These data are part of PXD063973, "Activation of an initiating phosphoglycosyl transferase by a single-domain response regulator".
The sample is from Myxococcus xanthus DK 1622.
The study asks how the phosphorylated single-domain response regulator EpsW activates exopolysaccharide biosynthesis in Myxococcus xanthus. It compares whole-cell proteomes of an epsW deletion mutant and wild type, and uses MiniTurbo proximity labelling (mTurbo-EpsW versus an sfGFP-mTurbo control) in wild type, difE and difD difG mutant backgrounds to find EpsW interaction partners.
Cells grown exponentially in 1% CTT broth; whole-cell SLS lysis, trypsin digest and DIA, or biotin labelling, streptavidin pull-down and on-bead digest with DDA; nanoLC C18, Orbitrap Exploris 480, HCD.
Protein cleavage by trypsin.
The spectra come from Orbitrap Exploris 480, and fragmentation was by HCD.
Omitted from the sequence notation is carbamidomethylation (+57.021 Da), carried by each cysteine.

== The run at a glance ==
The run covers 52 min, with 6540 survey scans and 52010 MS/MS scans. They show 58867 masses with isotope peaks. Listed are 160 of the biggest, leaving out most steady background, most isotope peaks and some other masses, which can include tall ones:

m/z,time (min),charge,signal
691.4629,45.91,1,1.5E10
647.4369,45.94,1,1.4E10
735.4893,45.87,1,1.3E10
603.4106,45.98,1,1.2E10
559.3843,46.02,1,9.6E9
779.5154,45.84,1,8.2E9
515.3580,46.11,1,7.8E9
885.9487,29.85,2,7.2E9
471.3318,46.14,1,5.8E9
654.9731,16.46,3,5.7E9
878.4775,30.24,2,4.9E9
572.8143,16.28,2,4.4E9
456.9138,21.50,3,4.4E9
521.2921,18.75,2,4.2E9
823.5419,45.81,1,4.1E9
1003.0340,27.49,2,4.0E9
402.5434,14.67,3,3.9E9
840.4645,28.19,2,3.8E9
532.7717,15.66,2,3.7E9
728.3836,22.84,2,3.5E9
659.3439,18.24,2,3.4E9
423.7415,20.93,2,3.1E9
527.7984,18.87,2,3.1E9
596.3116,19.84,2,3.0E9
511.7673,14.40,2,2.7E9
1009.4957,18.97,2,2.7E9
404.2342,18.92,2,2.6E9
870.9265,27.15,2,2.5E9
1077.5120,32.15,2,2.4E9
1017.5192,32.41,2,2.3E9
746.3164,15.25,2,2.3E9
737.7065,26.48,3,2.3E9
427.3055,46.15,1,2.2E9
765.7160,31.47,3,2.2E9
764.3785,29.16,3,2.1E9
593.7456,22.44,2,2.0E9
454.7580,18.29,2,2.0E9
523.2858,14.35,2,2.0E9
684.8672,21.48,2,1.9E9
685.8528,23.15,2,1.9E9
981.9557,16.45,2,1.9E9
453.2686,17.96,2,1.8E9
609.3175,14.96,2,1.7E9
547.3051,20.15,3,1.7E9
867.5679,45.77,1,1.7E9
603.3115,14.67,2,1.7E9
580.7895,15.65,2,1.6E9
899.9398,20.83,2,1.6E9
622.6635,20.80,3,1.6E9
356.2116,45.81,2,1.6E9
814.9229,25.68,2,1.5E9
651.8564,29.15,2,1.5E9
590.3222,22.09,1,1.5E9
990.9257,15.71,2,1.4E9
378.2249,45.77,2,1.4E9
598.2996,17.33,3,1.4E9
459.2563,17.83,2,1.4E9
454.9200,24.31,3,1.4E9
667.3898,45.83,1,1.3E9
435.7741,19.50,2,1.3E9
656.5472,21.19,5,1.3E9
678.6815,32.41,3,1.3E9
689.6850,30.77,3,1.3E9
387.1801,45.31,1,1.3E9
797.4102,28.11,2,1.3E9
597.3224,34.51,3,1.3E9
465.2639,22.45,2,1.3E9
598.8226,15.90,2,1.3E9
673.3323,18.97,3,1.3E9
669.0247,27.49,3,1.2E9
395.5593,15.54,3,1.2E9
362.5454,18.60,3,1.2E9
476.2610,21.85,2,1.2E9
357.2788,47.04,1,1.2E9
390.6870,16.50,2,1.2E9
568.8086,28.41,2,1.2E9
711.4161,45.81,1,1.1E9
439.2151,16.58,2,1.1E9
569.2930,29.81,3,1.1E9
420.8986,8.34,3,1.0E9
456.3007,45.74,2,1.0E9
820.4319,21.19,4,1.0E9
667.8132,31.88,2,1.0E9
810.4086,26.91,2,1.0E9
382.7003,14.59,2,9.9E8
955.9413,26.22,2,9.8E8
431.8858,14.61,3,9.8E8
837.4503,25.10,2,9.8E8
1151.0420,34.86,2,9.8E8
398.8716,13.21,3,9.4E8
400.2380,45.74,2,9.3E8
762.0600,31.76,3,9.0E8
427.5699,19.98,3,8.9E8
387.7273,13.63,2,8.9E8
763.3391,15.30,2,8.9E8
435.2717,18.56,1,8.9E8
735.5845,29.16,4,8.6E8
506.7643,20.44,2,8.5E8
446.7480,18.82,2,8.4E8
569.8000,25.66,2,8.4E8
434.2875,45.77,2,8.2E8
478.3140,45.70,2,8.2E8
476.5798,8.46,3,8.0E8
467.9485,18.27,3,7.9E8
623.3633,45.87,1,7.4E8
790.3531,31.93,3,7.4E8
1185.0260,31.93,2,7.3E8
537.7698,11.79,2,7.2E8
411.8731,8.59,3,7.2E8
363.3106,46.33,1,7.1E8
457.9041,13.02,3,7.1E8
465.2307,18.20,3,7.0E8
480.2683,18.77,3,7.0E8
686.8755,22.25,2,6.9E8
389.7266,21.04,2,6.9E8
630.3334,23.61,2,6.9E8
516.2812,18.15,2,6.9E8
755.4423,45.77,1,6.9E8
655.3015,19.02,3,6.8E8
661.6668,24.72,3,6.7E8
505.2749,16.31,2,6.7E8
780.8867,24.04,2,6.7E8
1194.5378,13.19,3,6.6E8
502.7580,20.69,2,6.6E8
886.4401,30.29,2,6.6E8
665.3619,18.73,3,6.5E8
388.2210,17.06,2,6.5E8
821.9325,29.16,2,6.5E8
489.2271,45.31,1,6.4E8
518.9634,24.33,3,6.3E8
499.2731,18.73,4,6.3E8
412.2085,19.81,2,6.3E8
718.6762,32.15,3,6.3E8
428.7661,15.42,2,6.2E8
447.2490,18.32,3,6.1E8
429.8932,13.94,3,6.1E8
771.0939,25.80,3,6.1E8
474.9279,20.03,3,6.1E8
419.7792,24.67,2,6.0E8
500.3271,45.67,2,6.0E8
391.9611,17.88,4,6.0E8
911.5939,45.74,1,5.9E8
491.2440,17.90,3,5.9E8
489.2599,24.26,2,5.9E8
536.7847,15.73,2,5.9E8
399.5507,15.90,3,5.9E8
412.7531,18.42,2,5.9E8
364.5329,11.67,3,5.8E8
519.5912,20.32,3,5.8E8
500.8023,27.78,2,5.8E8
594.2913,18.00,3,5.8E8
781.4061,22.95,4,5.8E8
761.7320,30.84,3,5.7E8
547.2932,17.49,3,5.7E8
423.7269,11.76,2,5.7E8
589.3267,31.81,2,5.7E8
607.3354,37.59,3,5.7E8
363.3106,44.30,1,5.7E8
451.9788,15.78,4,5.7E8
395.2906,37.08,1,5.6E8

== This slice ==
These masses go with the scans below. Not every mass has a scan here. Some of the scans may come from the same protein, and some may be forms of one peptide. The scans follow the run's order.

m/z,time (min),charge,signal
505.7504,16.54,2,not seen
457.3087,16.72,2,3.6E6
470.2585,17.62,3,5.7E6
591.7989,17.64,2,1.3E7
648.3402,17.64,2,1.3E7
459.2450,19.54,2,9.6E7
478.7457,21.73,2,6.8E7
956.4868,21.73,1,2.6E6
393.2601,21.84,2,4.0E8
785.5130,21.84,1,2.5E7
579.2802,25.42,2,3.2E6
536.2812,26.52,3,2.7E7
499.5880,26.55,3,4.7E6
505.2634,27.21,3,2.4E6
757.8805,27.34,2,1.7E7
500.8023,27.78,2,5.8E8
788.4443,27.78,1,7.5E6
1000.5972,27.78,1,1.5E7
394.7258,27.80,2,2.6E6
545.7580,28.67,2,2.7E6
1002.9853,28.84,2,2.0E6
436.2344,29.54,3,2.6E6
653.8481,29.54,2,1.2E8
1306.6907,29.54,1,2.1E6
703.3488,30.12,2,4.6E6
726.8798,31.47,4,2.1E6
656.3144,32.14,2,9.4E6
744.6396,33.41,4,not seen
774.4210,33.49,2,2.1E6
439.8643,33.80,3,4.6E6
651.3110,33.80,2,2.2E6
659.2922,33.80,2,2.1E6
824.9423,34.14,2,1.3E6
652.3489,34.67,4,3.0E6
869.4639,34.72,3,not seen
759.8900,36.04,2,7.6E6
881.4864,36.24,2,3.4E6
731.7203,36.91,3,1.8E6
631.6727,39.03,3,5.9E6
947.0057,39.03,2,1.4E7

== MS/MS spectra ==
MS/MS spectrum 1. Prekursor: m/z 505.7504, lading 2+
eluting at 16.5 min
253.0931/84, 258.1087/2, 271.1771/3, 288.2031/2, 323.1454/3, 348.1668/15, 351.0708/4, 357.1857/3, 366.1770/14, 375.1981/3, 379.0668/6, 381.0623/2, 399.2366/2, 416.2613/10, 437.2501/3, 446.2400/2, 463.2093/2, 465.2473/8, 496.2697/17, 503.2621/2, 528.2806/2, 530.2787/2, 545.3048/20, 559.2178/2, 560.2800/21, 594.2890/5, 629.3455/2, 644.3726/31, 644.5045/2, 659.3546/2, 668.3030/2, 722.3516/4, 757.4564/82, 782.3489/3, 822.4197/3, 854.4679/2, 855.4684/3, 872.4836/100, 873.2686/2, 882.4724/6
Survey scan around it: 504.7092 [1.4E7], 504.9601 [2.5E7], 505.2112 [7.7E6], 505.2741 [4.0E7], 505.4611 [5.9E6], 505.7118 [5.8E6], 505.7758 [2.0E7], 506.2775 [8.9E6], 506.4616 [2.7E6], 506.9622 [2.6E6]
Annotation:
668.3030: b6
782.3489: b7
Candidate peptides:
1. HSLDTNNIP | toss-up, 40%
2. QHEAEQLR | long shot, 5%
Different peptides fit this precursor.
Protein: Antifreeze protein (MXAN_5582, Q1D0V2), if the peptide is right

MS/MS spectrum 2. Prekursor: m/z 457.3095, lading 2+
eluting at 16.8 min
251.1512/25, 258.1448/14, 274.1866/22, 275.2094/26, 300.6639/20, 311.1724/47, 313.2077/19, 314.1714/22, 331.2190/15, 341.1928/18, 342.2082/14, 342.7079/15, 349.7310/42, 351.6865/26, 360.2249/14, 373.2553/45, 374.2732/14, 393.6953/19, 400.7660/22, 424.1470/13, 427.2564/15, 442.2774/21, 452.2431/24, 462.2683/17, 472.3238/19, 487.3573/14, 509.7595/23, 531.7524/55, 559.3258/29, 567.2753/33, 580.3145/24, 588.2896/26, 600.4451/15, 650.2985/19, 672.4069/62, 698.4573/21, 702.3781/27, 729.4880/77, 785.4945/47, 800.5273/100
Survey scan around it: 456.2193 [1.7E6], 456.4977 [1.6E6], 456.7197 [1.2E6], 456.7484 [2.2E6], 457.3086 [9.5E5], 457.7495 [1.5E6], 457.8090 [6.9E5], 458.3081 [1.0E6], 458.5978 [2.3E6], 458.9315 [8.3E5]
Annotation:
275.2094: y2
314.1714: b3
374.2732: y3
400.7660: y7++
427.2564: b4
487.3573: y4
600.4451: y5
729.4880: y6
800.5273: y7
Candidate peptides:
1. IAELLVKK | near certain, 99%
Protein: Antifreeze protein (MXAN_5582, Q1D0V2)

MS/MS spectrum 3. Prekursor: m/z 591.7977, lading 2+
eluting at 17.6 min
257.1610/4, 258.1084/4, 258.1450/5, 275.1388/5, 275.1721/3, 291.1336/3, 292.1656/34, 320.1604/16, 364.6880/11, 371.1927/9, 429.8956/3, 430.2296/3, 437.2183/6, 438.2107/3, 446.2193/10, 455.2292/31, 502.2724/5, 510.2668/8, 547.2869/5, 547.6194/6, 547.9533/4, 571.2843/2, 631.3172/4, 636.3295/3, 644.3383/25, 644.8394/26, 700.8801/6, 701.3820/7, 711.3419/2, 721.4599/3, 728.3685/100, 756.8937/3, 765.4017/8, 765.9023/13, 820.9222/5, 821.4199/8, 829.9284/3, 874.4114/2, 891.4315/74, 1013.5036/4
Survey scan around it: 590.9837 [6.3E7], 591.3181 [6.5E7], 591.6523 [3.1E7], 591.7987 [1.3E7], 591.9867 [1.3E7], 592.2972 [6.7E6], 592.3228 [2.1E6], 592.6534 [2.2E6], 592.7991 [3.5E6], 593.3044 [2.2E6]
Annotation:
257.1610: y2-NH3
275.1388: b2-NH3
292.1656: b2
364.6880: y6++
437.2183: b3-H2O
446.2193: y7++
455.2292: b3
502.2724: y4
510.2668: y8++
631.3172: y5
711.3419: y6-NH3
728.3685: y6
874.4114: y7-NH3
891.4315: y7
Candidate peptides:
1. YKYPENNVR | near certain, 99%
Protein: Antifreeze protein (MXAN_5582, Q1D0V2)

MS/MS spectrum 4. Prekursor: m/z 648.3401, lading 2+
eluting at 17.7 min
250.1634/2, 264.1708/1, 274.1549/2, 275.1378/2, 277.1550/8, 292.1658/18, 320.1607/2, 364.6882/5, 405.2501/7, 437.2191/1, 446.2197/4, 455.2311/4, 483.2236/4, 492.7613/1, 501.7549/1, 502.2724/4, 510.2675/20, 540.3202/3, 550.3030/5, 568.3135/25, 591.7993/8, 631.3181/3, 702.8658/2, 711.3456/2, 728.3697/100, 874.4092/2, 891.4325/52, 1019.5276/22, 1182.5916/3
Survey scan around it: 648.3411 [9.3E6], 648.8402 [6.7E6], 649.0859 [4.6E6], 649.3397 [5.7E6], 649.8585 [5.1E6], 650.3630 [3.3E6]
Compared with scan 3, this peptide measures about 113.08 Da heavier. The two peak together, so the shorter may have broken off the longer in the ion source. The peaks in common include scan 3's y4, y5, y6, y6++, y7, y7++ and y8++. Moved by the same mass: that scan's b2 to 405.2501 (b3 here), b3 to 568.3135 (b4 here).
Annotation:
264.1708: int(YK-CO)
277.1550: b2
292.1658: int(YK)
364.6882: y6++
405.2501: b3
437.2191: y7-H2O++
446.2197: y7++
455.2311: int(YKY)
501.7549: y8-NH3++
502.2724: y4
510.2675: y8++
540.3202: a4
550.3030: b4-H2O
568.3135: b4
591.7993: y9++
631.3181: y5
711.3456: y6-NH3
728.3697: y6
874.4092: y7-NH3
891.4325: y7
1019.5276: y8
1182.5916: y9
Candidate peptides:
1. IYKYPENNVR | near certain, 99%
Protein: Antifreeze protein (MXAN_5582, Q1D0V2)

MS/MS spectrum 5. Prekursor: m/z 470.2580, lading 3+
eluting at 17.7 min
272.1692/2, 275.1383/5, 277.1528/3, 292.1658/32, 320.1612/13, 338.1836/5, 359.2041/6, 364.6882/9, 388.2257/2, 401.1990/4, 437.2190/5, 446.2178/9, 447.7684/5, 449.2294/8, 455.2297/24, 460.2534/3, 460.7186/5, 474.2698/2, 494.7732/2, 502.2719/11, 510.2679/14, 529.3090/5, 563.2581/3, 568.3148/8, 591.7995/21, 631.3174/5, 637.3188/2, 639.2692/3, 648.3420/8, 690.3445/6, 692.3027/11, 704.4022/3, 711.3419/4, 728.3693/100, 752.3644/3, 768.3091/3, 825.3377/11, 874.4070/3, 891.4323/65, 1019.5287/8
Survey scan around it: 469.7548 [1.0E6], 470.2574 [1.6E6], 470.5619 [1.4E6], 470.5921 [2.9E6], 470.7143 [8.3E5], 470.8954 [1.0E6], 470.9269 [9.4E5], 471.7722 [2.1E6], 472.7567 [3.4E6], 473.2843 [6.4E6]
Compared with scan 4, this peptide measures about 113.09 Da heavier. The two peak together, so the shorter may have broken off the longer in the ion source. Recurring here: that scan's y5, y6, y6++, y7, y7++, y8, y8++ and y9++.
Annotation:
277.1528: int(IY)
292.1658: int(YK)
364.6882: y6++
437.2190: y7-H2O++
446.2178: y7++
455.2297: int(YKY)
502.2719: y4
510.2679: y8++
568.3148: int(IYKY)
591.7995: y9++
631.3174: y5
648.3420: y10++
711.3419: y6-NH3
728.3693: y6
874.4070: y7-NH3
891.4323: y7
1019.5287: y8
Candidate peptides:
1. IIYKYPENNVR | near certain, 99%
Protein: Antifreeze protein (MXAN_5582, Q1D0V2)

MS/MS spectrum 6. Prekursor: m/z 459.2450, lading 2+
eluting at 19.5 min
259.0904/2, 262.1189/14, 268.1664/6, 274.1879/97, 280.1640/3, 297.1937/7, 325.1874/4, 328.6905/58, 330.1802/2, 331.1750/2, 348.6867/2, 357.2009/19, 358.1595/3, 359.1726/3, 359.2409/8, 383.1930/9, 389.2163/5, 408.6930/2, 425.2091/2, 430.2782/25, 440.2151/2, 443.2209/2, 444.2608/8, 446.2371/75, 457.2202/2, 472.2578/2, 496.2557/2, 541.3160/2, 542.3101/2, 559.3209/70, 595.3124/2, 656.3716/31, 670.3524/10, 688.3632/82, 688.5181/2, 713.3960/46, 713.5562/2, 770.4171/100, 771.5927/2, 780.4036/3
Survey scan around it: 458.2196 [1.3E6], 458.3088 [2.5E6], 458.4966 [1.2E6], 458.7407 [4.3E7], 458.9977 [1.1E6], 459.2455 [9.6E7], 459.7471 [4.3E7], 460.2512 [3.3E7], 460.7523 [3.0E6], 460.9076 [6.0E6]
Annotation:
262.1189: b3
268.1664: int(GPI)
274.1879: y2
280.1640: y5++
325.1874: int(GGPI)
328.6905: y6++
331.1750: a4
348.6867: y7-NH3++
357.2009: y7++
359.1726: b4
383.1930: int(PIGD)
389.2163: y3
444.2608: a5
446.2371: y4
472.2578: b5
541.3160: y5-H2O
559.3209: y5
656.3716: y6
713.3960: y7
770.4171: y8
Candidate peptides:
1. FGGPIGDVR | near certain, 99%
Protein: Antifreeze protein (MXAN_5582, Q1D0V2)

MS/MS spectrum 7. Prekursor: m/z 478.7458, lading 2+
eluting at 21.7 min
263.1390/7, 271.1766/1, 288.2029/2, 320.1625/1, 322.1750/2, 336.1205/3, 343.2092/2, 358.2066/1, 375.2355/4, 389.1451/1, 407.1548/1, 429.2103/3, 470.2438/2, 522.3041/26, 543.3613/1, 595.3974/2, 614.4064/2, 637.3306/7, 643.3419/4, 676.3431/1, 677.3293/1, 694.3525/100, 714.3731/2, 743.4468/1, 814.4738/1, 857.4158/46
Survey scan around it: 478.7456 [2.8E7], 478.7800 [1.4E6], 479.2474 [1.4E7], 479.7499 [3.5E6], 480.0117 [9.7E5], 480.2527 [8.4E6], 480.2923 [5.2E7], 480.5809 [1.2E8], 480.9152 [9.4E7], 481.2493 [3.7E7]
Annotation:
263.1390: b2
271.1766: y2-NH3
288.2029: y2
320.1625: b3
336.1205: int(YGD)
358.2066: y3-NH3
375.2355: y3
407.1548: int(GDFS)
429.2103: y7++
522.3041: y4
637.3306: y5
676.3431: y6-H2O
677.3293: y6-NH3
694.3525: y6
857.4158: y7
Candidate peptides:
1. VYGDFSIR | near certain, 99%
Protein: Antifreeze protein (MXAN_5582, Q1D0V2)

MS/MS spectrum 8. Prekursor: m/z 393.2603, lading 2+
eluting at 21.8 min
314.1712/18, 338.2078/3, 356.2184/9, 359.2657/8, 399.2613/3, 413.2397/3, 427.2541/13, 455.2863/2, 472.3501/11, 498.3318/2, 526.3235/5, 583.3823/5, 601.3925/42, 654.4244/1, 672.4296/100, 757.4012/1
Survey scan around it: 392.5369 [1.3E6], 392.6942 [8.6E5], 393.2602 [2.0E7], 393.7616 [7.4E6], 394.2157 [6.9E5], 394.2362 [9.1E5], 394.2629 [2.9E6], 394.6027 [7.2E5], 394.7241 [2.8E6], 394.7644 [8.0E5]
Relative to scan 2, the neutral mass is about 128.10 Da lighter. Recurring here: that scan's b3 and b4. Shifted by that mass: that scan's y4 to 359.2657 (y3 here), y5 to 472.3501 (y4 here), y6 to 601.3925 (y5 here), y7 to 672.4296 (y6 here).
Annotation:
314.1712: b3
338.2078: int(ELL-H2O)
356.2184: int(ELL)
359.2657: y3
399.2613: a4
427.2541: b4
455.2863: int(ELLV)
472.3501: y4
583.3823: y5-H2O
601.3925: y5
654.4244: y6-H2O
672.4296: y6
Candidate peptides:
1. IAELLVK | near certain, 98%
Protein: Antifreeze protein (MXAN_5582, Q1D0V2)

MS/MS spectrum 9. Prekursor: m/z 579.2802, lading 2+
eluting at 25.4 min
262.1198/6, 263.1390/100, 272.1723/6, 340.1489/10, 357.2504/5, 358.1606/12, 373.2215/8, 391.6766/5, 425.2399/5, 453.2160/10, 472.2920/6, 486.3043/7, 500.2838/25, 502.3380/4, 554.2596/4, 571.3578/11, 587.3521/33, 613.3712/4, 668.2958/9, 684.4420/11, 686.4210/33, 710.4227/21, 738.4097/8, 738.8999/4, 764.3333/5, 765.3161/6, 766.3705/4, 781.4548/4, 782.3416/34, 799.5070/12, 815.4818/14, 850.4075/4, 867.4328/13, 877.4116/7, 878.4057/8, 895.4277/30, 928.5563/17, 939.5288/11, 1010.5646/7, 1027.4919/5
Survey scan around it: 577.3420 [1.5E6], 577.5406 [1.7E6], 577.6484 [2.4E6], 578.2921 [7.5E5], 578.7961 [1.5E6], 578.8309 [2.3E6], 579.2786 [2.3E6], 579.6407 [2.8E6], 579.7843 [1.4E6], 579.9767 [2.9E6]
Annotation:
263.1390: y2
391.6766: b7++
453.2160: b4
554.2596: b5
668.2958: b6
764.3333: b7-H2O
765.3161: b7-NH3
782.3416: b7
867.4328: a8
877.4116: b8-H2O
878.4057: b8-NH3
895.4277: b8
Candidate peptides:
1. HSLDTNNIPF | near certain, 99%
Protein: Antifreeze protein (MXAN_5582, Q1D0V2)

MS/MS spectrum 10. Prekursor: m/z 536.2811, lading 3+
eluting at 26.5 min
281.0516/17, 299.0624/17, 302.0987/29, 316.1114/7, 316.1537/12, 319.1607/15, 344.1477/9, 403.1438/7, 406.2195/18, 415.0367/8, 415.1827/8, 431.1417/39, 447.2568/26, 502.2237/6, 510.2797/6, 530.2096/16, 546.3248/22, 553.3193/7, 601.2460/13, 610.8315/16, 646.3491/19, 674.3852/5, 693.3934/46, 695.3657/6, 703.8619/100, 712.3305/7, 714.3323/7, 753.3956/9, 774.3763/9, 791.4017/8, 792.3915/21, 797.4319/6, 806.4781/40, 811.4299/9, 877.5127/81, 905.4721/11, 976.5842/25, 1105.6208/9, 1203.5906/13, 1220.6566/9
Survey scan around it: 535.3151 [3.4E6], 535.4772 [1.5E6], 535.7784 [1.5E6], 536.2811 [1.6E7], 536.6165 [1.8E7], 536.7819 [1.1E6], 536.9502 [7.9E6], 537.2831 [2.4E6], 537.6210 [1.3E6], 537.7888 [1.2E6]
Annotation:
302.0987: int(DAD)
316.1537: b3
319.1607: y3
344.1477: int(DEV)
415.1827: int(ADEV)
431.1417: int(DADE)
447.2568: y4
546.3248: y5
553.3193: y10++
610.8315: y11++
646.3491: y12++
693.3934: y6
703.8619: y13++
753.3956: y14++
806.4781: y7
877.5127: y8
976.5842: y9
1105.6208: y10
1220.6566: y11
Candidate peptides:
1. TVDADEVALFVKDGK | near certain, 99%
Protein: Antifreeze protein (MXAN_5582, Q1D0V2)

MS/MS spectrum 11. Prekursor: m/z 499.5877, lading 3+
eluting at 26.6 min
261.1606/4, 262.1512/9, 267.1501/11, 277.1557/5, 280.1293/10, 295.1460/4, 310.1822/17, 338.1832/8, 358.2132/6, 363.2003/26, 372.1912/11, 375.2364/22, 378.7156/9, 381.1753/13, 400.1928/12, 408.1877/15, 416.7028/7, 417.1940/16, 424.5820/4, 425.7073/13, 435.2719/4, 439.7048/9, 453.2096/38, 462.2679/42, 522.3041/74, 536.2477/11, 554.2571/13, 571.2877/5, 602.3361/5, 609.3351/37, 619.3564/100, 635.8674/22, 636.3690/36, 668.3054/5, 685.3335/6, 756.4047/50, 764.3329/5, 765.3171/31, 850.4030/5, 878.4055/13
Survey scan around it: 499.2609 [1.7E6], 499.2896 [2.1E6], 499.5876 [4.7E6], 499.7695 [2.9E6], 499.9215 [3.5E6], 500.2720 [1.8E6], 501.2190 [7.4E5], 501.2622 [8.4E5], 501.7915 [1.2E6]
Relative to scan 9, this peptide measures about 339.20 Da heavier. Recurring here: that scan's b4, b5 and b6.
Annotation:
261.1606: int(FL)
262.1512: y2
310.1822: y5++
338.1832: b3
358.2132: y3-NH3
375.2364: y3
439.7048: b8++
453.2096: b4
522.3041: y4
536.2477: b5-H2O
554.2571: b5
571.2877: y10-H2O++
602.3361: y5-NH3
619.3564: y5
668.3054: b6
765.3171: b7
850.4030: a8
878.4055: b8
Candidate peptides:
1. HSLDTNN[Ammonia-loss]IPFLSR | toss-up, 60%
2. HSLDTN[Ammonia-loss]NIPFLSR | long shot, 10%
Localization is not certain.
Protein: Antifreeze protein (MXAN_5582, Q1D0V2), if the peptide is right

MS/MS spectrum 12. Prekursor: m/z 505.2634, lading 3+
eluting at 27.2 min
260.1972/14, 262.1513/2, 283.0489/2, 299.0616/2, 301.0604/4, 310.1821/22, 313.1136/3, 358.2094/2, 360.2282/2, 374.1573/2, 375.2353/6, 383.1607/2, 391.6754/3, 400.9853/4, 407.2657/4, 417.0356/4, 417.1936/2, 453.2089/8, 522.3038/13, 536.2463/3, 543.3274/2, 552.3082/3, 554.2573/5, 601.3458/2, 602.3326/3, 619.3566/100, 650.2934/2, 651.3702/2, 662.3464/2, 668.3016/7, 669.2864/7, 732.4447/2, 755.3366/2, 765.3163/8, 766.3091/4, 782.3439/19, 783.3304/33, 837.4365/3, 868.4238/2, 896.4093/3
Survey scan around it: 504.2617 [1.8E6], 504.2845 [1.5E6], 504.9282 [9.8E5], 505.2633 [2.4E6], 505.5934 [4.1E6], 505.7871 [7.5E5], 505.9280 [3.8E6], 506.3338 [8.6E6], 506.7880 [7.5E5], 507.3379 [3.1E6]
Compared with scan 9, the neutral mass is about 356.22 Da heavier. Recurring here: scan 9's b4, b5, b6, b7 and b7++. Moved by the same mass: that scan's y2 to 619.3566 (y5 here).
Annotation:
262.1513: y2
310.1821: y5++
358.2094: y3-NH3
375.2353: y3
383.1607: b7-NH3++
391.6754: b7++
453.2089: b4
522.3038: y4
536.2463: b5-H2O
554.2573: b5
601.3458: y5-H2O
602.3326: y5-NH3
619.3566: y5
650.2934: b6-H2O
668.3016: b6
732.4447: y6
765.3163: b7-NH3
782.3439: b7
Candidate peptides:
1. HSLDTNNIPFLSR | near certain, 99%
Protein: Antifreeze protein (MXAN_5582, Q1D0V2)

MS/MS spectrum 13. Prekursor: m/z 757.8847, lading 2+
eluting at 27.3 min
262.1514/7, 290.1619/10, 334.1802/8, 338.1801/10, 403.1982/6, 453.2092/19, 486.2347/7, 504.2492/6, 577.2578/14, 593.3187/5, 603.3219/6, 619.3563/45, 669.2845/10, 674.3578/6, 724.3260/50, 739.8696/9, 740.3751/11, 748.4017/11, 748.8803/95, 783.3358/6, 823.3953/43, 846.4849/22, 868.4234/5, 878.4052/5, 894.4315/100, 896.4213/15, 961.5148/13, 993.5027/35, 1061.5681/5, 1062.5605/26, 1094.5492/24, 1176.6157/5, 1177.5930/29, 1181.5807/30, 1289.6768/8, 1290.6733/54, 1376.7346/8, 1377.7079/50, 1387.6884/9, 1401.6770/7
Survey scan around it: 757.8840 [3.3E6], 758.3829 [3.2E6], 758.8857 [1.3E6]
Against scan 12, this peptide measures about 0.99 Da heavier. Recurring here: scan 12's b4, y2 and y5. Moved by the same mass: scan 12's b6 to 669.2845, b7 to 783.3358.
Annotation:
262.1514: y2
338.1801: b3
453.2092: b4
619.3563: y5
669.2845: b6
748.8803: precursor-H2O++
783.3358: b7
846.4849: y7
868.4234: a8
878.4052: b8-H2O
896.4213: b8
961.5148: y8
1062.5605: y9
1177.5930: y10
1290.6733: y11
1377.7079: y12
Candidate peptides:
1. HSLDTN[Deamidated]NIPFLSR | near certain, 99%
Protein: Antifreeze protein (MXAN_5582, Q1D0V2)

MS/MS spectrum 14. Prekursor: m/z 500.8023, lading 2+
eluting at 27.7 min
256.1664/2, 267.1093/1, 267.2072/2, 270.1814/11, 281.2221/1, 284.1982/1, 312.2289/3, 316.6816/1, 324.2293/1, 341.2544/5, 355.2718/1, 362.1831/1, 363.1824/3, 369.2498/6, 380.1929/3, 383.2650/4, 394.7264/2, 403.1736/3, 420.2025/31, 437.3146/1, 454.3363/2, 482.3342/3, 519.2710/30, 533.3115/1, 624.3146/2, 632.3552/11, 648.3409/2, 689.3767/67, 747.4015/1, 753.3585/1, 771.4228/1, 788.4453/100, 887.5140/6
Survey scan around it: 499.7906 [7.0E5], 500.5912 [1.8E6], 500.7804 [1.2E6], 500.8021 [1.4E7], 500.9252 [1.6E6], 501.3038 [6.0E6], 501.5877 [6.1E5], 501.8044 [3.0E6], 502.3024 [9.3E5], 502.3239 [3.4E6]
Annotation:
256.1664: int(VVG)
270.1814: int(VGL)
312.2289: b3
316.6816: y6++
341.2544: a4
363.1824: y3
369.2498: b4
394.7264: y8++
403.1736: y4-NH3
420.2025: y4
454.3363: a5
482.3342: b5
519.2710: y5
632.3552: y6
689.3767: y7
771.4228: y8-NH3
788.4453: y8
887.5140: y9
Candidate peptides:
1. LVVGLVGMGR | near certain, 99%
Protein: Antifreeze protein (MXAN_5582, Q1D0V2)

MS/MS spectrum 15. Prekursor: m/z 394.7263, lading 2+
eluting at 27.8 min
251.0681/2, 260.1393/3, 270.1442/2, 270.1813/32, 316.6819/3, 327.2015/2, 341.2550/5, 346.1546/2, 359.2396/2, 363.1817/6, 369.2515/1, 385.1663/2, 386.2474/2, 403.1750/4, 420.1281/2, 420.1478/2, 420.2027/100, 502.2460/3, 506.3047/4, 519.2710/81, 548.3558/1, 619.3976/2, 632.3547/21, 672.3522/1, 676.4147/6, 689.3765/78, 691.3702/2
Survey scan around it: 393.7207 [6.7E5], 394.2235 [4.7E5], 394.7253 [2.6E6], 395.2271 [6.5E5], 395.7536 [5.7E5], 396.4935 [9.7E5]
Against scan 14, the neutral mass is about 212.15 Da lighter. The two peak together, so the shorter may have broken off the longer in the ion source. Shared peaks include that scan's y3, y4, y5, y6, y6++ and y7. Moved by the same mass: scan 14's b5 to 270.1813 (b3 here).
Annotation:
260.1393: y5++
270.1813: b3
316.6819: y6++
327.2015: int(GLVG)
341.2550: a4
346.1546: y3-NH3
363.1817: y3
369.2515: b4
403.1750: y4-NH3
420.2027: y4
502.2460: y5-NH3
519.2710: y5
632.3547: y6
672.3522: y7-NH3
689.3765: y7
Candidate peptides:
1. VGLVGMGR | near certain, 99%
Protein: Antifreeze protein (MXAN_5582, Q1D0V2)

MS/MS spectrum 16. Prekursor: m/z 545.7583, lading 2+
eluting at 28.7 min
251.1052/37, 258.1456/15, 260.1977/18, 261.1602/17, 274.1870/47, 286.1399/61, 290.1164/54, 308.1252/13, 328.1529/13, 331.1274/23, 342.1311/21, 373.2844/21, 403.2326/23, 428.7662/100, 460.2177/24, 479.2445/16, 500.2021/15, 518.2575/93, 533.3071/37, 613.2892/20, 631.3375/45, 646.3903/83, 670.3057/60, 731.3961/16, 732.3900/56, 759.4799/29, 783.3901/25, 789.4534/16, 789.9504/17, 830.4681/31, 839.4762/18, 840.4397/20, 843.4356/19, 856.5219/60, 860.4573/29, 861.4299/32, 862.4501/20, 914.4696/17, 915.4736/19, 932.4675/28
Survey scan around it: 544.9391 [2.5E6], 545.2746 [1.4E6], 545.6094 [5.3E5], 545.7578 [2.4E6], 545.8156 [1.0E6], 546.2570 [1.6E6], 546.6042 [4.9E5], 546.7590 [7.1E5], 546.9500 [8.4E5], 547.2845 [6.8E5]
Annotation:
251.1052: y2
290.1164: y3-H2O
308.1252: y3
328.1529: int(PET)
342.1311: b3
460.2177: y5-H2O
500.2021: b5
613.2892: b6
670.3057: b7
783.3901: b8
Candidate peptides:
1. DPETGLGIGTM | near certain, 99%
Protein: Antifreeze protein (MXAN_5582, Q1D0V2)

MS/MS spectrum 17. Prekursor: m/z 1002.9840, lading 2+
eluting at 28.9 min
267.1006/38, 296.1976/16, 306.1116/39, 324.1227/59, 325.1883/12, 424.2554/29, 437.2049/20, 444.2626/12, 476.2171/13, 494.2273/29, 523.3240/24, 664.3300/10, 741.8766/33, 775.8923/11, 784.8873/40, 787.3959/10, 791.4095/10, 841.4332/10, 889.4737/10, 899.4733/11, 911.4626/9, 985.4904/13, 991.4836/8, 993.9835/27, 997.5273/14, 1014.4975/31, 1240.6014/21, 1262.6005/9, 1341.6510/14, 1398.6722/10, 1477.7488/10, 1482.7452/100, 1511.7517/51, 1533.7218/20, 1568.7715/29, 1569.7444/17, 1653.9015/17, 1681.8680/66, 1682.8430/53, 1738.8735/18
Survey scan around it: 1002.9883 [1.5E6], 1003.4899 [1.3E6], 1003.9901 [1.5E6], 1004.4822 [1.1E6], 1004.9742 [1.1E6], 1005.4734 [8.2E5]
Annotation:
267.1006: y2
306.1116: y3-H2O
324.1227: y3
325.1883: int(GGPI)
437.2049: y4
476.2171: y5-H2O
494.2273: y5
664.3300: y7
775.8923: b16-H2O++
784.8873: b16++
841.4332: b17++
899.4733: b9
911.4626: b19-H2O++
991.4836: y10
993.9835: precursor-H2O++
1014.4975: b10
1240.6014: b12
1262.6005: y12
1341.6510: b13
1398.6722: b14
1511.7517: b15
1533.7218: y15
1568.7715: b16
1681.8680: b17
1738.8735: b18
Candidate peptides:
1. FGGPIGDVRDPETGLGIGTM[Oxidation] | near certain, 99%
Protein: Antifreeze protein (MXAN_5582, Q1D0V2)

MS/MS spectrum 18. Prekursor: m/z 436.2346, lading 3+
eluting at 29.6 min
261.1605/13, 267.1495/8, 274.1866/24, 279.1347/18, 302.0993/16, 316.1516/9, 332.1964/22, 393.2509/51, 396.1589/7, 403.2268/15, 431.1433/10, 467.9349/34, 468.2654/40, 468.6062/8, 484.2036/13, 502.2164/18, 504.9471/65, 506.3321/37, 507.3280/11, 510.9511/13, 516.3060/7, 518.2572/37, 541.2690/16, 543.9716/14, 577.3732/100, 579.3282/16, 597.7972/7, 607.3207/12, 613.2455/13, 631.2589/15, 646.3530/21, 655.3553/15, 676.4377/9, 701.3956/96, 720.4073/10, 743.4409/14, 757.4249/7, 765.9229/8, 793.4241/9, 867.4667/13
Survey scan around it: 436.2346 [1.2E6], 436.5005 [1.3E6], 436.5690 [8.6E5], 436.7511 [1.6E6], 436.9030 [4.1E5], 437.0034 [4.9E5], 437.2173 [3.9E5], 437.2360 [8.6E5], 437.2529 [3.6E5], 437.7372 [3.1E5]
Compared with scan 10, the neutral mass is about 300.14 Da lighter. Shared peaks include that scan's b3. Shifted by that mass: scan 10's y6 to 393.2509 (y3 here), y7 to 506.3321 (y4 here), y8 to 577.3732 (y5 here), y9 to 676.4377 (y6 here).
Annotation:
302.0993: int(DAD)
316.1516: b3
332.1964: int(ALF)
393.2509: y3
431.1433: int(DADE)
484.2036: b5-H2O
502.2164: b5
506.3321: y4
577.3732: y5
613.2455: b6-H2O
631.2589: b6
676.4377: y6
Candidate peptides:
1. TVDADEVALFVK | near certain, 99%
Protein: Antifreeze protein (MXAN_5582, Q1D0V2)

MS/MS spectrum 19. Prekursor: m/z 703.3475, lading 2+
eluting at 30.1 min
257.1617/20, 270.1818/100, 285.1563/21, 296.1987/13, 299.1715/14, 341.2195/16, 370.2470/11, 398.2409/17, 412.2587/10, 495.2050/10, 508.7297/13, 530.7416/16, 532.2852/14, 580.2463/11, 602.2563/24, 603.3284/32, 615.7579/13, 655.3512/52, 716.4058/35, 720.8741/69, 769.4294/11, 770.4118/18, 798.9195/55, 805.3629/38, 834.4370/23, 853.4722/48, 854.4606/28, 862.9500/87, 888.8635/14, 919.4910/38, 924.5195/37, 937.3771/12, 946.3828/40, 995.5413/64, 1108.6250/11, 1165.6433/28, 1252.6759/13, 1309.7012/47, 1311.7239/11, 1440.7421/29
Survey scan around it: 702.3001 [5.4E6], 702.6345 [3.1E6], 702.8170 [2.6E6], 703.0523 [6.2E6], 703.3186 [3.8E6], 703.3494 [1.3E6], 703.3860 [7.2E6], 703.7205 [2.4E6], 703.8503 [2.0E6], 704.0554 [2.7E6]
Annotation:
769.4294: b7-H2O
770.4118: b7-NH3
Candidate peptides:
1. MLTQLTVDADEVA | toss-up, 60%
Protein: Antifreeze protein (MXAN_5582, Q1D0V2), if the peptide is right

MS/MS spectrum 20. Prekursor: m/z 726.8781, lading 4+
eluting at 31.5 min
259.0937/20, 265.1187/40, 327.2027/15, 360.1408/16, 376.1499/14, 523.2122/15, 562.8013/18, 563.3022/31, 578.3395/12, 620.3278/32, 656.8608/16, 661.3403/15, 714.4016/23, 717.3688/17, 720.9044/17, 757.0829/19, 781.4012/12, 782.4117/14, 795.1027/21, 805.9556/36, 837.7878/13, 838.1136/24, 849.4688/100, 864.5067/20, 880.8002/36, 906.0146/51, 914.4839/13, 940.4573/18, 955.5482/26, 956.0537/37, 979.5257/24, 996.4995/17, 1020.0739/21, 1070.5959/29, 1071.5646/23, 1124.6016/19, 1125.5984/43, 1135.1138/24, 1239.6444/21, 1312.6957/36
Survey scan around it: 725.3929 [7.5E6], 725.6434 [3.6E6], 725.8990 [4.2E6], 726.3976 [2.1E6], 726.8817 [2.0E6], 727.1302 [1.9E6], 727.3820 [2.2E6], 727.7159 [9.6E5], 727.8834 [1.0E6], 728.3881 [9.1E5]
Annotation:
259.0937: int(EE)
265.1187: b2
360.1408: int(TEE)
376.1499: b3-H2O
523.2122: b4
656.8608: y12++
720.9044: y13++
757.0829: y21+++
805.9556: y15++
837.7878: y23+++
849.4688: y16++
864.5067: y8
880.8002: y24+++
906.0146: y17++
914.4839: y25+++
955.5482: y18++
956.0537: y18++ isotope
979.5257: y9
1020.0739: y19++
1070.5959: y20++
1135.1138: y21++
1312.6957: y12
Candidate peptides:
1. YTEEIETEVISGLKPHVDGYGLTVVR | near certain, 99%
Protein: Antifreeze protein (MXAN_5582, Q1D0V2)

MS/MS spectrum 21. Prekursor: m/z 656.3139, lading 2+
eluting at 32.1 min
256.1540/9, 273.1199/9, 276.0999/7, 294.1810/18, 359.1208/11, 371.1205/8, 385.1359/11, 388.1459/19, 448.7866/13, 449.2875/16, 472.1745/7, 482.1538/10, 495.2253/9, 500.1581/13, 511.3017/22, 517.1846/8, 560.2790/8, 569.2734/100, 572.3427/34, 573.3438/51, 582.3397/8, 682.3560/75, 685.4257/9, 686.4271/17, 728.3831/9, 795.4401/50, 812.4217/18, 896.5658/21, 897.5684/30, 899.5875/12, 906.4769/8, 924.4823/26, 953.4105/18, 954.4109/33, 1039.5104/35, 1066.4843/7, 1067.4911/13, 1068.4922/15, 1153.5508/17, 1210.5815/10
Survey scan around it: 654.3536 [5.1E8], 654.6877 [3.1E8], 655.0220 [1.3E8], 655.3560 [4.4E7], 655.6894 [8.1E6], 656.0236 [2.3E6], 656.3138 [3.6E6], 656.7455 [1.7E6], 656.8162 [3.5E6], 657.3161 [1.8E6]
Annotation:
273.1199: b3
276.0999: int(GW[Dioxidation])
294.1810: y2
359.1208: int(NDE)
371.1205: b4-NH3
388.1459: b4
495.2253: y3-NH3
500.1581: b5-NH3
517.1846: b5
569.2734: y4
682.3560: y5
795.4401: y6
906.4769: y7-H2O
924.4823: y7
1039.5104: y8
1153.5508: y9
1210.5815: y10
Candidate peptides:
1. TGNDELLGW[Dioxidation]FK | very likely, 90%
Protein: Antifreeze protein (MXAN_5582, Q1D0V2)

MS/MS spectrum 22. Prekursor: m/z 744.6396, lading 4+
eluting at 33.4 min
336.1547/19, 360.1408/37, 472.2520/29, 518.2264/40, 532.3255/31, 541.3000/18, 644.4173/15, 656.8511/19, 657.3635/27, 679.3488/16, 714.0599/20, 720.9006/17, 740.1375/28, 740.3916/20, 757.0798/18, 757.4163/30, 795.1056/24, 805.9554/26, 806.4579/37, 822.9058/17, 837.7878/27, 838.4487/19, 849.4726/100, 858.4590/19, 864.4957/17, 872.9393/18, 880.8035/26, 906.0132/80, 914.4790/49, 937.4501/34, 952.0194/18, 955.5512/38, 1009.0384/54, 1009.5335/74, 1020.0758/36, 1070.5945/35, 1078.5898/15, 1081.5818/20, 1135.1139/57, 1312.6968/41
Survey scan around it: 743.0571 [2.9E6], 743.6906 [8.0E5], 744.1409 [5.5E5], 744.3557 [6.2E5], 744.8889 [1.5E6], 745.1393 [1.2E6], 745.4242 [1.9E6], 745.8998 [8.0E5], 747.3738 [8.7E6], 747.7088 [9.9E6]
Against scan 20, the neutral mass is about 71.05 Da heavier. The peaks in common include that scan's y18++, y19++, y20++, y21++, y21+++, y23+++, y24+++ and y25+++.
Annotation:
336.1547: b3
360.1408: int(TEE)
644.4173: y6
656.8511: y12++
714.0599: y20+++
720.9006: y13++
740.1375: precursor-H2O++++
740.3916: precursor-NH3++++
757.0798: y21+++
757.4163: y21+++ isotope
805.9554: y15++
806.4579: y15++ isotope
837.7878: y23+++
849.4726: y16++
864.4957: y8
880.8035: y24+++
906.0132: y17++
914.4790: y25+++
955.5512: y18++
1020.0758: y19++
1070.5945: y20++
1078.5898: y10
1135.1139: y21++
1312.6968: y12
Candidate peptides:
1. AYTEEIETEVISGLKPHVDGYGLTVVR | near certain, 99%
Protein: Antifreeze protein (MXAN_5582, Q1D0V2)

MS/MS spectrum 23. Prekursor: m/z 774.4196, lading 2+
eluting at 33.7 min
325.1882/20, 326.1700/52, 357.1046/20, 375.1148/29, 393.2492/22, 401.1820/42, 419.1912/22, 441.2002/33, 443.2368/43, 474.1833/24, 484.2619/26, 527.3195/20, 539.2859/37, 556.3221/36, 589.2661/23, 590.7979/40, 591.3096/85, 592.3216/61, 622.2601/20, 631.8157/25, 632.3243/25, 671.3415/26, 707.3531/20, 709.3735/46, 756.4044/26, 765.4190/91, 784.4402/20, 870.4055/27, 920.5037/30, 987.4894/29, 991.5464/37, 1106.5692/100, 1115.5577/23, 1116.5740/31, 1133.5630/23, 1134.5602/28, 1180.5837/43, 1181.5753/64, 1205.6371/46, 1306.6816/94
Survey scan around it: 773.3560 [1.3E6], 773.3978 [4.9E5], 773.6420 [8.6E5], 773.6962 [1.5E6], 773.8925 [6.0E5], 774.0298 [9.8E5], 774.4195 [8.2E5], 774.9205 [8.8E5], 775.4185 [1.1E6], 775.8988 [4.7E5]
Annotation:
325.1882: b3-H2O
326.1700: b3-NH3
393.2492: y3
539.2859: b5-H2O
765.4190: precursor-H2O++
920.5037: y8
991.5464: y9
1106.5692: y10
1205.6371: y11
1306.6816: y12
Candidate peptides:
1. QLTVDADEVALFVK | very likely, 90%
Protein: Antifreeze protein (MXAN_5582, Q1D0V2)

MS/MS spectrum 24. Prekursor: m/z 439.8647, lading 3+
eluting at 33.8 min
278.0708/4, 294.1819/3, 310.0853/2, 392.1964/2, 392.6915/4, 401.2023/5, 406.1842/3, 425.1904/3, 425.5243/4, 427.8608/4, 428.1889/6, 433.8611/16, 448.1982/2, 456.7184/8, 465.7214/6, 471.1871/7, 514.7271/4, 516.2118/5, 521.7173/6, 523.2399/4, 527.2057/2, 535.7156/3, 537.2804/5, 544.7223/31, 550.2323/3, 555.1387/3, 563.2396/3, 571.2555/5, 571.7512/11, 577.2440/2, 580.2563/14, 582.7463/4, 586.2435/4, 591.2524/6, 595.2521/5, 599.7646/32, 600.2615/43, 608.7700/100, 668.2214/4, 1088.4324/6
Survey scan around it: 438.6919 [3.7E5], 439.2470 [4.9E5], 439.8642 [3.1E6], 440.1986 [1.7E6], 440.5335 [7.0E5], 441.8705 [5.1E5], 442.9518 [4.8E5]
Annotation:
294.1819: y2
406.1842: y10+++
433.8611: precursor-H2O+++
456.7184: y7-H2O++
465.7214: y7++
514.7271: y8-NH3++
523.2399: y8++
537.2804: y4
555.1387: b5
571.2555: y9-H2O++
571.7512: y9-NH3++
580.2563: y9++
599.7646: y10-H2O++
600.2615: y10-NH3++
608.7700: y10++
668.2214: b6
Candidate peptides:
1. TGNDELLGWFK with a calcium ion in place of two protons (+37.947 Da); the site is not settled | very likely, 90%
Protein: Antifreeze protein (MXAN_5582, Q1D0V2)

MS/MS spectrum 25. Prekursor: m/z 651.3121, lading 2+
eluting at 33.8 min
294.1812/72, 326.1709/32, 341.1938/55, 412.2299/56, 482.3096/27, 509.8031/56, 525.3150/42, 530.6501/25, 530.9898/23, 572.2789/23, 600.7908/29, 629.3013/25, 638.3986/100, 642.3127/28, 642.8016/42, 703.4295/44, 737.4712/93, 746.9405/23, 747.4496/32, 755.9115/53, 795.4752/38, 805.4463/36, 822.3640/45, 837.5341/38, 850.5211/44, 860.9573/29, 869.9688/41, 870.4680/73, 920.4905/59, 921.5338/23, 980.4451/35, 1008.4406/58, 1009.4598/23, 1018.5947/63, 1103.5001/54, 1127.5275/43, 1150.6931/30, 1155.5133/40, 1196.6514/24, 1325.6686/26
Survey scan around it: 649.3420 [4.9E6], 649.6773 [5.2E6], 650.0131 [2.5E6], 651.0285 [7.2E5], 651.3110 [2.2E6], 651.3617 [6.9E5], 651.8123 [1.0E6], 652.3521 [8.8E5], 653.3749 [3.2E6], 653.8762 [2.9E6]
Compared with scan 24, this peptide measures about 15.96 Da lighter. Recurring here: scan 24's y2. Shifted by that mass, divided by the ion's charge: that scan's y9++ to 572.2789, y10++ to 600.7908.
Annotation:
294.1812: y2
572.2789: y9++
600.7908: y10++
642.3127: precursor-H2O++
642.8016: precursor-NH3++
822.3640: b8
980.4451: a9
1008.4406: b9
1155.5133: b10
Candidate peptides:
1. TGNDELLGWFK + a sodium ion in place of a proton (+21.982 Da) (site open) | very likely, 90%
Protein: Antifreeze protein (MXAN_5582, Q1D0V2)

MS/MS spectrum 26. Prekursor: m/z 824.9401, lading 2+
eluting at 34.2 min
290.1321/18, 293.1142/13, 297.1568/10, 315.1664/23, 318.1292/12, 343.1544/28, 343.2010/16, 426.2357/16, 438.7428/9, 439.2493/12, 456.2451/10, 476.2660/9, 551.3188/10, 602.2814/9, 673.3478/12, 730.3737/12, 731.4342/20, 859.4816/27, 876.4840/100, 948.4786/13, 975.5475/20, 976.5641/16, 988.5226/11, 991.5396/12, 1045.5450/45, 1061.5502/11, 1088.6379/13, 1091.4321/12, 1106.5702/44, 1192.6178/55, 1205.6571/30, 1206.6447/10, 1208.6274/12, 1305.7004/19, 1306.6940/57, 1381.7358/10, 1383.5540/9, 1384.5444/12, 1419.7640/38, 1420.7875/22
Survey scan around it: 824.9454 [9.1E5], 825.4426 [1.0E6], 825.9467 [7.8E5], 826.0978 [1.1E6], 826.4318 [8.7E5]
Against scan 23, this peptide measures about 101.04 Da heavier. Recurring here: scan 23's y9, y10, y11 and y12.
Annotation:
343.2010: b3
426.2357: b4-H2O
991.5396: y9
1106.5702: y10
1205.6571: y11
1306.6940: y12
1419.7640: y13
Candidate peptides:
1. TQLTVDADEVALFVK | very likely, 90%
Protein: Antifreeze protein (MXAN_5582, Q1D0V2)

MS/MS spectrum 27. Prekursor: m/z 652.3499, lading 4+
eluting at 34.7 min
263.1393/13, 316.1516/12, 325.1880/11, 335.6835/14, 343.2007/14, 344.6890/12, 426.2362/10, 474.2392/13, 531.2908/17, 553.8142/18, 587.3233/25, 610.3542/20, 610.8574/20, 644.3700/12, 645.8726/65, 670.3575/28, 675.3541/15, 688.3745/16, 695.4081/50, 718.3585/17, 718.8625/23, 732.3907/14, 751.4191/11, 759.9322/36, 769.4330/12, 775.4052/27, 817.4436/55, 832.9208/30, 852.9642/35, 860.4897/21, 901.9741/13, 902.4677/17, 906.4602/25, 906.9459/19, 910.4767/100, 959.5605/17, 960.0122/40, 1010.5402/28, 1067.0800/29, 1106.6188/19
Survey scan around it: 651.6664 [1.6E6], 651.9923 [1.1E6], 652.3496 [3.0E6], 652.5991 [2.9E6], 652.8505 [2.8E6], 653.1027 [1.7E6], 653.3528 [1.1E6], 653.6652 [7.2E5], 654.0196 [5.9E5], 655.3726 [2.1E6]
Annotation:
316.1516: y3-NH3
325.1880: int(LTQ-H2O)
343.2007: int(LTQ)
474.2392: b4
553.8142: y10++
587.3233: b5
610.3542: y11++
610.8574: y11++ isotope
645.8726: y12++
670.3575: b6-H2O
688.3745: b6
695.4081: y13++
732.3907: y7
751.4191: y14-NH3++
759.9322: y14++
769.4330: b7-H2O
817.4436: y15++
852.9642: y16++
860.4897: y8
901.9741: y17-NH3++
902.4677: b8
910.4767: y17++
959.5605: y9
960.0122: y18++
1010.5402: y19++
1067.0800: y20++
1106.6188: y10
Candidate peptides:
1. MLTQLTVDADEVALFVKDGKVEGK | near certain, 99%
Protein: Antifreeze protein (MXAN_5582, Q1D0V2)

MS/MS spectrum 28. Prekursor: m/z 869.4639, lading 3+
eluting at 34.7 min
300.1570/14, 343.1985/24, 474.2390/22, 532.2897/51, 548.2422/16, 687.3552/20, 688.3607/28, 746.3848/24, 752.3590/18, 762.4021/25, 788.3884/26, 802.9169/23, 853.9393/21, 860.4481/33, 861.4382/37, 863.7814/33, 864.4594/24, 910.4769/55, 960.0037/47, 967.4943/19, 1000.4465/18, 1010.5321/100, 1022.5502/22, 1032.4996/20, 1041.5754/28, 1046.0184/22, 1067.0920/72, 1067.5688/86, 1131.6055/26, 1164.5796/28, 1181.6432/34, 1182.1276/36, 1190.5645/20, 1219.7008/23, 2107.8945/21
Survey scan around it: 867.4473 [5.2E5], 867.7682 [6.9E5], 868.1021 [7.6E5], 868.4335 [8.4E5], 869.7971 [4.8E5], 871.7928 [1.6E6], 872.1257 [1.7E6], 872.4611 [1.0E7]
The same neutral mass as scan 27, at another charge and at about the same time. Recurring here: scan 27's b4, b6, y17++, y18++, y19++ and y20++.
Annotation:
300.1570: int(EVA)
343.1985: int(LTQ)
474.2390: b4
688.3607: b6
863.7814: precursor-NH3+++
910.4769: y17++
960.0037: y18++
1010.5321: y19++
1067.0920: y20++
1181.6432: y22++
1219.7008: y11
Candidate peptides:
1. MLTQLTVDADEVALFVKDGKVEGK | very likely, 90%
Protein: Antifreeze protein (MXAN_5582, Q1D0V2)

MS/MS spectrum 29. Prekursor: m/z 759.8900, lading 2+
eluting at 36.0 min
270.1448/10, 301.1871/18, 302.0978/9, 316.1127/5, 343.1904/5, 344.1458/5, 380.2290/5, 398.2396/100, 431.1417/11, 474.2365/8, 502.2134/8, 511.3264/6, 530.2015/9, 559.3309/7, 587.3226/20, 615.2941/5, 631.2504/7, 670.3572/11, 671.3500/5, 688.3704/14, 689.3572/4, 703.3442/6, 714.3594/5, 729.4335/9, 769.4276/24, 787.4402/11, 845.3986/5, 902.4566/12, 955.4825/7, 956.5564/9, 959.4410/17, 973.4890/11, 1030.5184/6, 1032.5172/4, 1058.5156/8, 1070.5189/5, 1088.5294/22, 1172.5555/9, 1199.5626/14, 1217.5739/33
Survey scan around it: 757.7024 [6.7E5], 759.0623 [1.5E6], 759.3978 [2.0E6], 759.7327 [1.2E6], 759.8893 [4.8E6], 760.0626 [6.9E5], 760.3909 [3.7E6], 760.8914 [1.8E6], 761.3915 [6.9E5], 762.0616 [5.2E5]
Relative to scan 27, the neutral mass is about 1087.61 Da lighter. The peaks in common include scan 27's b4, b5, b6 and b8.
Annotation:
302.0978: int(DAD)
316.1127: int(ADE)
344.1458: int(DEV)
431.1417: int(DADE)
474.2365: b4
559.3309: a5
587.3226: b5
670.3572: b6-H2O
671.3500: b6-NH3
688.3704: b6
769.4276: b7-H2O
787.4402: b7
902.4566: b8
955.4825: b9-H2O
1070.5189: b10-H2O
1088.5294: b10
1199.5626: b11-H2O
1217.5739: b11
Candidate peptides:
1. MLTQLTVDADEVAL | near certain, 99%
Protein: Antifreeze protein (MXAN_5582, Q1D0V2)

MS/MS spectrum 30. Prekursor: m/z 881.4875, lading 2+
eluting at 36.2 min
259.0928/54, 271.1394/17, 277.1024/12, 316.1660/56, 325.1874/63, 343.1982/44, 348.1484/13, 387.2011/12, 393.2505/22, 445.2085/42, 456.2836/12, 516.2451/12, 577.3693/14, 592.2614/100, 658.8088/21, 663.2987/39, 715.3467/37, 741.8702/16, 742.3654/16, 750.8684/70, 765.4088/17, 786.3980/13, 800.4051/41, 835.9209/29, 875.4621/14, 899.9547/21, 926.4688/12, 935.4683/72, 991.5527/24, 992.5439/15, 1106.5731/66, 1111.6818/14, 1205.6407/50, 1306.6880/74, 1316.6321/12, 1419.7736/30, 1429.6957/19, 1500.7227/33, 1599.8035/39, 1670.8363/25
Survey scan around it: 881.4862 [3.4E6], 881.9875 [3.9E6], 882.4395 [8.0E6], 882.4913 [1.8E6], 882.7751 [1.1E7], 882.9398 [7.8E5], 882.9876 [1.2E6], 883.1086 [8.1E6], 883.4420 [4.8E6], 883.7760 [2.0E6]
Compared with scan 26, this peptide measures about 113.09 Da heavier. Recurring here: scan 26's y9, y10, y11, y12 and y13.
Annotation:
325.1874: b3-H2O
343.1982: b3
393.2505: y3
456.2836: b4
577.3693: y5
765.4088: y14-H2O++
991.5527: y9
1106.5731: y10
1205.6407: y11
1306.6880: y12
1419.7736: y13
Candidate peptides:
1. LTQLTVDADEVALFVK | very likely, 90%
Protein: Antifreeze protein (MXAN_5582, Q1D0V2)

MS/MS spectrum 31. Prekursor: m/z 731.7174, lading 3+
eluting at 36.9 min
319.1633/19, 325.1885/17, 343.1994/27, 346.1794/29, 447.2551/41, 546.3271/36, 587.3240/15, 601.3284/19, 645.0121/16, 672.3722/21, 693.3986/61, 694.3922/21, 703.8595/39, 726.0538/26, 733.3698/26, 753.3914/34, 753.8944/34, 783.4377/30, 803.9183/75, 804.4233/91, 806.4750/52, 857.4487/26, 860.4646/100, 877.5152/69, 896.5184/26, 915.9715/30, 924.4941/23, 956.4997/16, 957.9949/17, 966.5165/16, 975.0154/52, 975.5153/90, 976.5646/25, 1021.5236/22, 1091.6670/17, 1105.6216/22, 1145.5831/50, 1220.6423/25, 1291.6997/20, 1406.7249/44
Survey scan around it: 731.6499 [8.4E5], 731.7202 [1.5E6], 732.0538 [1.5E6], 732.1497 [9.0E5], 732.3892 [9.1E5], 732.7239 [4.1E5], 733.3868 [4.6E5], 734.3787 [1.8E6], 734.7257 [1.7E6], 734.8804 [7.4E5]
Against scan 28, this peptide measures about 413.24 Da lighter. Shifted by that mass, divided by the ion's charge: scan 28's y11 to 806.4750 (y7 here), y17++ to 703.8595 (y13++ here), y18++ to 753.3914 (y14++ here), y19++ to 803.9183 (y15++ here), y20++ to 860.4646 (y16++ here).
Annotation:
319.1633: y3
325.1885: int(LTQ-H2O)
343.1994: int(LTQ)
346.1794: b3
447.2551: y4
546.3271: y5
587.3240: b5
693.3986: y6
703.8595: y13++
726.0538: precursor-NH3+++
753.3914: y14++
753.8944: y14++ isotope
803.9183: y15++
804.4233: y15++ isotope
806.4750: y7
860.4646: y16++
877.5152: y8
915.9715: y17-NH3++
924.4941: y17++
966.5165: y18-NH3++
975.0154: y18++
975.5153: y18++ isotope
976.5646: y9
1105.6216: y10
1220.6423: y11
1291.6997: y12
1406.7249: y13
Candidate peptides:
1. MLTQLTVDADEVALFVKDGK | near certain, 99%
Protein: Antifreeze protein (MXAN_5582, Q1D0V2)

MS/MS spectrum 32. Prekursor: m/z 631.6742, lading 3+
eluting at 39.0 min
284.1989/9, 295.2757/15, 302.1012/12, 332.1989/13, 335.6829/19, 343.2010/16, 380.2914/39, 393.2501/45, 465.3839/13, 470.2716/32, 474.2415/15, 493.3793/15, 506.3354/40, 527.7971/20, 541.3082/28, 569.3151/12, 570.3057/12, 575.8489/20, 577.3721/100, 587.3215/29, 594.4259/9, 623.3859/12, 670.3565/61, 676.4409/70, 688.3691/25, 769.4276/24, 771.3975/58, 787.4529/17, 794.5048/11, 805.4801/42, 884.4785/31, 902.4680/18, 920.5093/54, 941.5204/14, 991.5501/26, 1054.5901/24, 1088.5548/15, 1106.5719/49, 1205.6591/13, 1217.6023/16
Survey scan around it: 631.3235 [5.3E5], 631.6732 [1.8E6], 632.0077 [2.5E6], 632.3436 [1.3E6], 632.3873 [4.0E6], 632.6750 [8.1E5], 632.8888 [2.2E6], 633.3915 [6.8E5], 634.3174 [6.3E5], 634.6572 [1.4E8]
Against scan 30, this peptide measures about 131.04 Da heavier. The peaks in common include that scan's y3, y5, y9, y10 and y11. Shifted by that mass: that scan's b3 to 474.2415 (b4 here), b4 to 587.3215 (b5 here).
Annotation:
284.1989: int(VAL)
302.1012: int(DAD)
332.1989: int(ALF)
343.2010: int(LTQ)
393.2501: y3
474.2415: b4
506.3354: y4
569.3151: b5-H2O
570.3057: b5-NH3
577.3721: y5
587.3215: b5
670.3565: b6-H2O
676.4409: y6
688.3691: b6
769.4276: b7-H2O
787.4529: b7
805.4801: y7
902.4680: b8
920.5093: y8
991.5501: y9
1088.5548: y10-H2O
1106.5719: y10
1205.6591: y11
Candidate peptides:
1. MLTQLTVDADEVALFVK | near certain, 99%
Protein: Antifreeze protein (MXAN_5582, Q1D0V2)

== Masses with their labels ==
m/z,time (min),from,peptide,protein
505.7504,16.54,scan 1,HSLDTNNIP (only a guess),"Antifreeze protein (Q1D0V2), if the peptide is right"
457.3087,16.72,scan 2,IAELLVKK,Antifreeze protein (Q1D0V2)
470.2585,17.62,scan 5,IIYKYPENNVR,Antifreeze protein (Q1D0V2)
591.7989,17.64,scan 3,YKYPENNVR,Antifreeze protein (Q1D0V2)
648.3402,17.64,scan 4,IYKYPENNVR,Antifreeze protein (Q1D0V2)
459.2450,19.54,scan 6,FGGPIGDVR,Antifreeze protein (Q1D0V2)
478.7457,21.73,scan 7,VYGDFSIR,Antifreeze protein (Q1D0V2)
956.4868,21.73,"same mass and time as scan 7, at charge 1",VYGDFSIR,Antifreeze protein (Q1D0V2)
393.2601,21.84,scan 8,IAELLVK,Antifreeze protein (Q1D0V2)
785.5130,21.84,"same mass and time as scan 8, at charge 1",IAELLVK,Antifreeze protein (Q1D0V2)
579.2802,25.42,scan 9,HSLDTNNIPF,Antifreeze protein (Q1D0V2)
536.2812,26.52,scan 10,TVDADEVALFVKDGK,Antifreeze protein (Q1D0V2)
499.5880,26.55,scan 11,HSLDTNN[Ammonia-loss]IPFLSR (uncertain),"Antifreeze protein (Q1D0V2), if the peptide is right"
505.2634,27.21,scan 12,HSLDTNNIPFLSR,Antifreeze protein (Q1D0V2)
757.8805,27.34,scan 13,HSLDTN[Deamidated]NIPFLSR,Antifreeze protein (Q1D0V2)
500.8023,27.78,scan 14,LVVGLVGMGR,Antifreeze protein (Q1D0V2)
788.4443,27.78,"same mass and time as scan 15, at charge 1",VGLVGMGR,Antifreeze protein (Q1D0V2)
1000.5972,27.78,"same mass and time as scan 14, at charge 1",LVVGLVGMGR,Antifreeze protein (Q1D0V2)
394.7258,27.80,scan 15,VGLVGMGR,Antifreeze protein (Q1D0V2)
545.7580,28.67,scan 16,DPETGLGIGTM,Antifreeze protein (Q1D0V2)
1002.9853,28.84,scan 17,FGGPIGDVRDPETGLGIGTM[Oxidation],Antifreeze protein (Q1D0V2)
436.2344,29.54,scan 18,TVDADEVALFVK,Antifreeze protein (Q1D0V2)
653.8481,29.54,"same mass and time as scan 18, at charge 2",TVDADEVALFVK,Antifreeze protein (Q1D0V2)
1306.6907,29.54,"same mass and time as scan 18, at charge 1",TVDADEVALFVK,Antifreeze protein (Q1D0V2)
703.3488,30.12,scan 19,MLTQLTVDADEVA (uncertain),"Antifreeze protein (Q1D0V2), if the peptide is right"
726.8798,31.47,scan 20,YTEEIETEVISGLKPHVDGYGLTVVR,Antifreeze protein (Q1D0V2)
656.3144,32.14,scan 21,TGNDELLGW[Dioxidation]FK,Antifreeze protein (Q1D0V2)
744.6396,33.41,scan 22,AYTEEIETEVISGLKPHVDGYGLTVVR,Antifreeze protein (Q1D0V2)
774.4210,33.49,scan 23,QLTVDADEVALFVK,Antifreeze protein (Q1D0V2)
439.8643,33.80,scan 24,"TGNDELLGWFK plus a calcium ion in place of two protons (+37.947 Da), site not determined",Antifreeze protein (Q1D0V2)
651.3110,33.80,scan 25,TGNDELLGWFK + a sodium ion in place of a proton (+21.982 Da) (site open),Antifreeze protein (Q1D0V2)
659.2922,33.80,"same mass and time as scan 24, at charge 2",TGNDELLGWFK with a calcium ion in place of two protons (+37.947 Da) (unlocalised),Antifreeze protein (Q1D0V2)
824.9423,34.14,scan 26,TQLTVDADEVALFVK,Antifreeze protein (Q1D0V2)
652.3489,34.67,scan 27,MLTQLTVDADEVALFVKDGKVEGK,Antifreeze protein (Q1D0V2)
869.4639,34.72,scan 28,MLTQLTVDADEVALFVKDGKVEGK,Antifreeze protein (Q1D0V2)
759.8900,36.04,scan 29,MLTQLTVDADEVAL,Antifreeze protein (Q1D0V2)
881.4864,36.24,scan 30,LTQLTVDADEVALFVK,Antifreeze protein (Q1D0V2)
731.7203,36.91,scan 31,MLTQLTVDADEVALFVKDGK,Antifreeze protein (Q1D0V2)
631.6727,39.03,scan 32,MLTQLTVDADEVALFVK,Antifreeze protein (Q1D0V2)
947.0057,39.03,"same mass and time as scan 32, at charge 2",MLTQLTVDADEVALFVK,Antifreeze protein (Q1D0V2)

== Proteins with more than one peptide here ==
- Scans 2, 3, 4, 5, 6, 7, 8, 9, 10, 12, 13, 14, 15, 16, 17, 18, 20, 21, 22, 23, 24, 25, 26, 27, 28, 29, 30, 31 and 32: 25 peptides of Antifreeze protein (MXAN_5582, Q1D0V2). These scans cover residues 26-60, 66-78, 106-133, 140-160, 171-178 and 189-215 of its 349 residues. Scans 1, 11 and 19 may belong here too.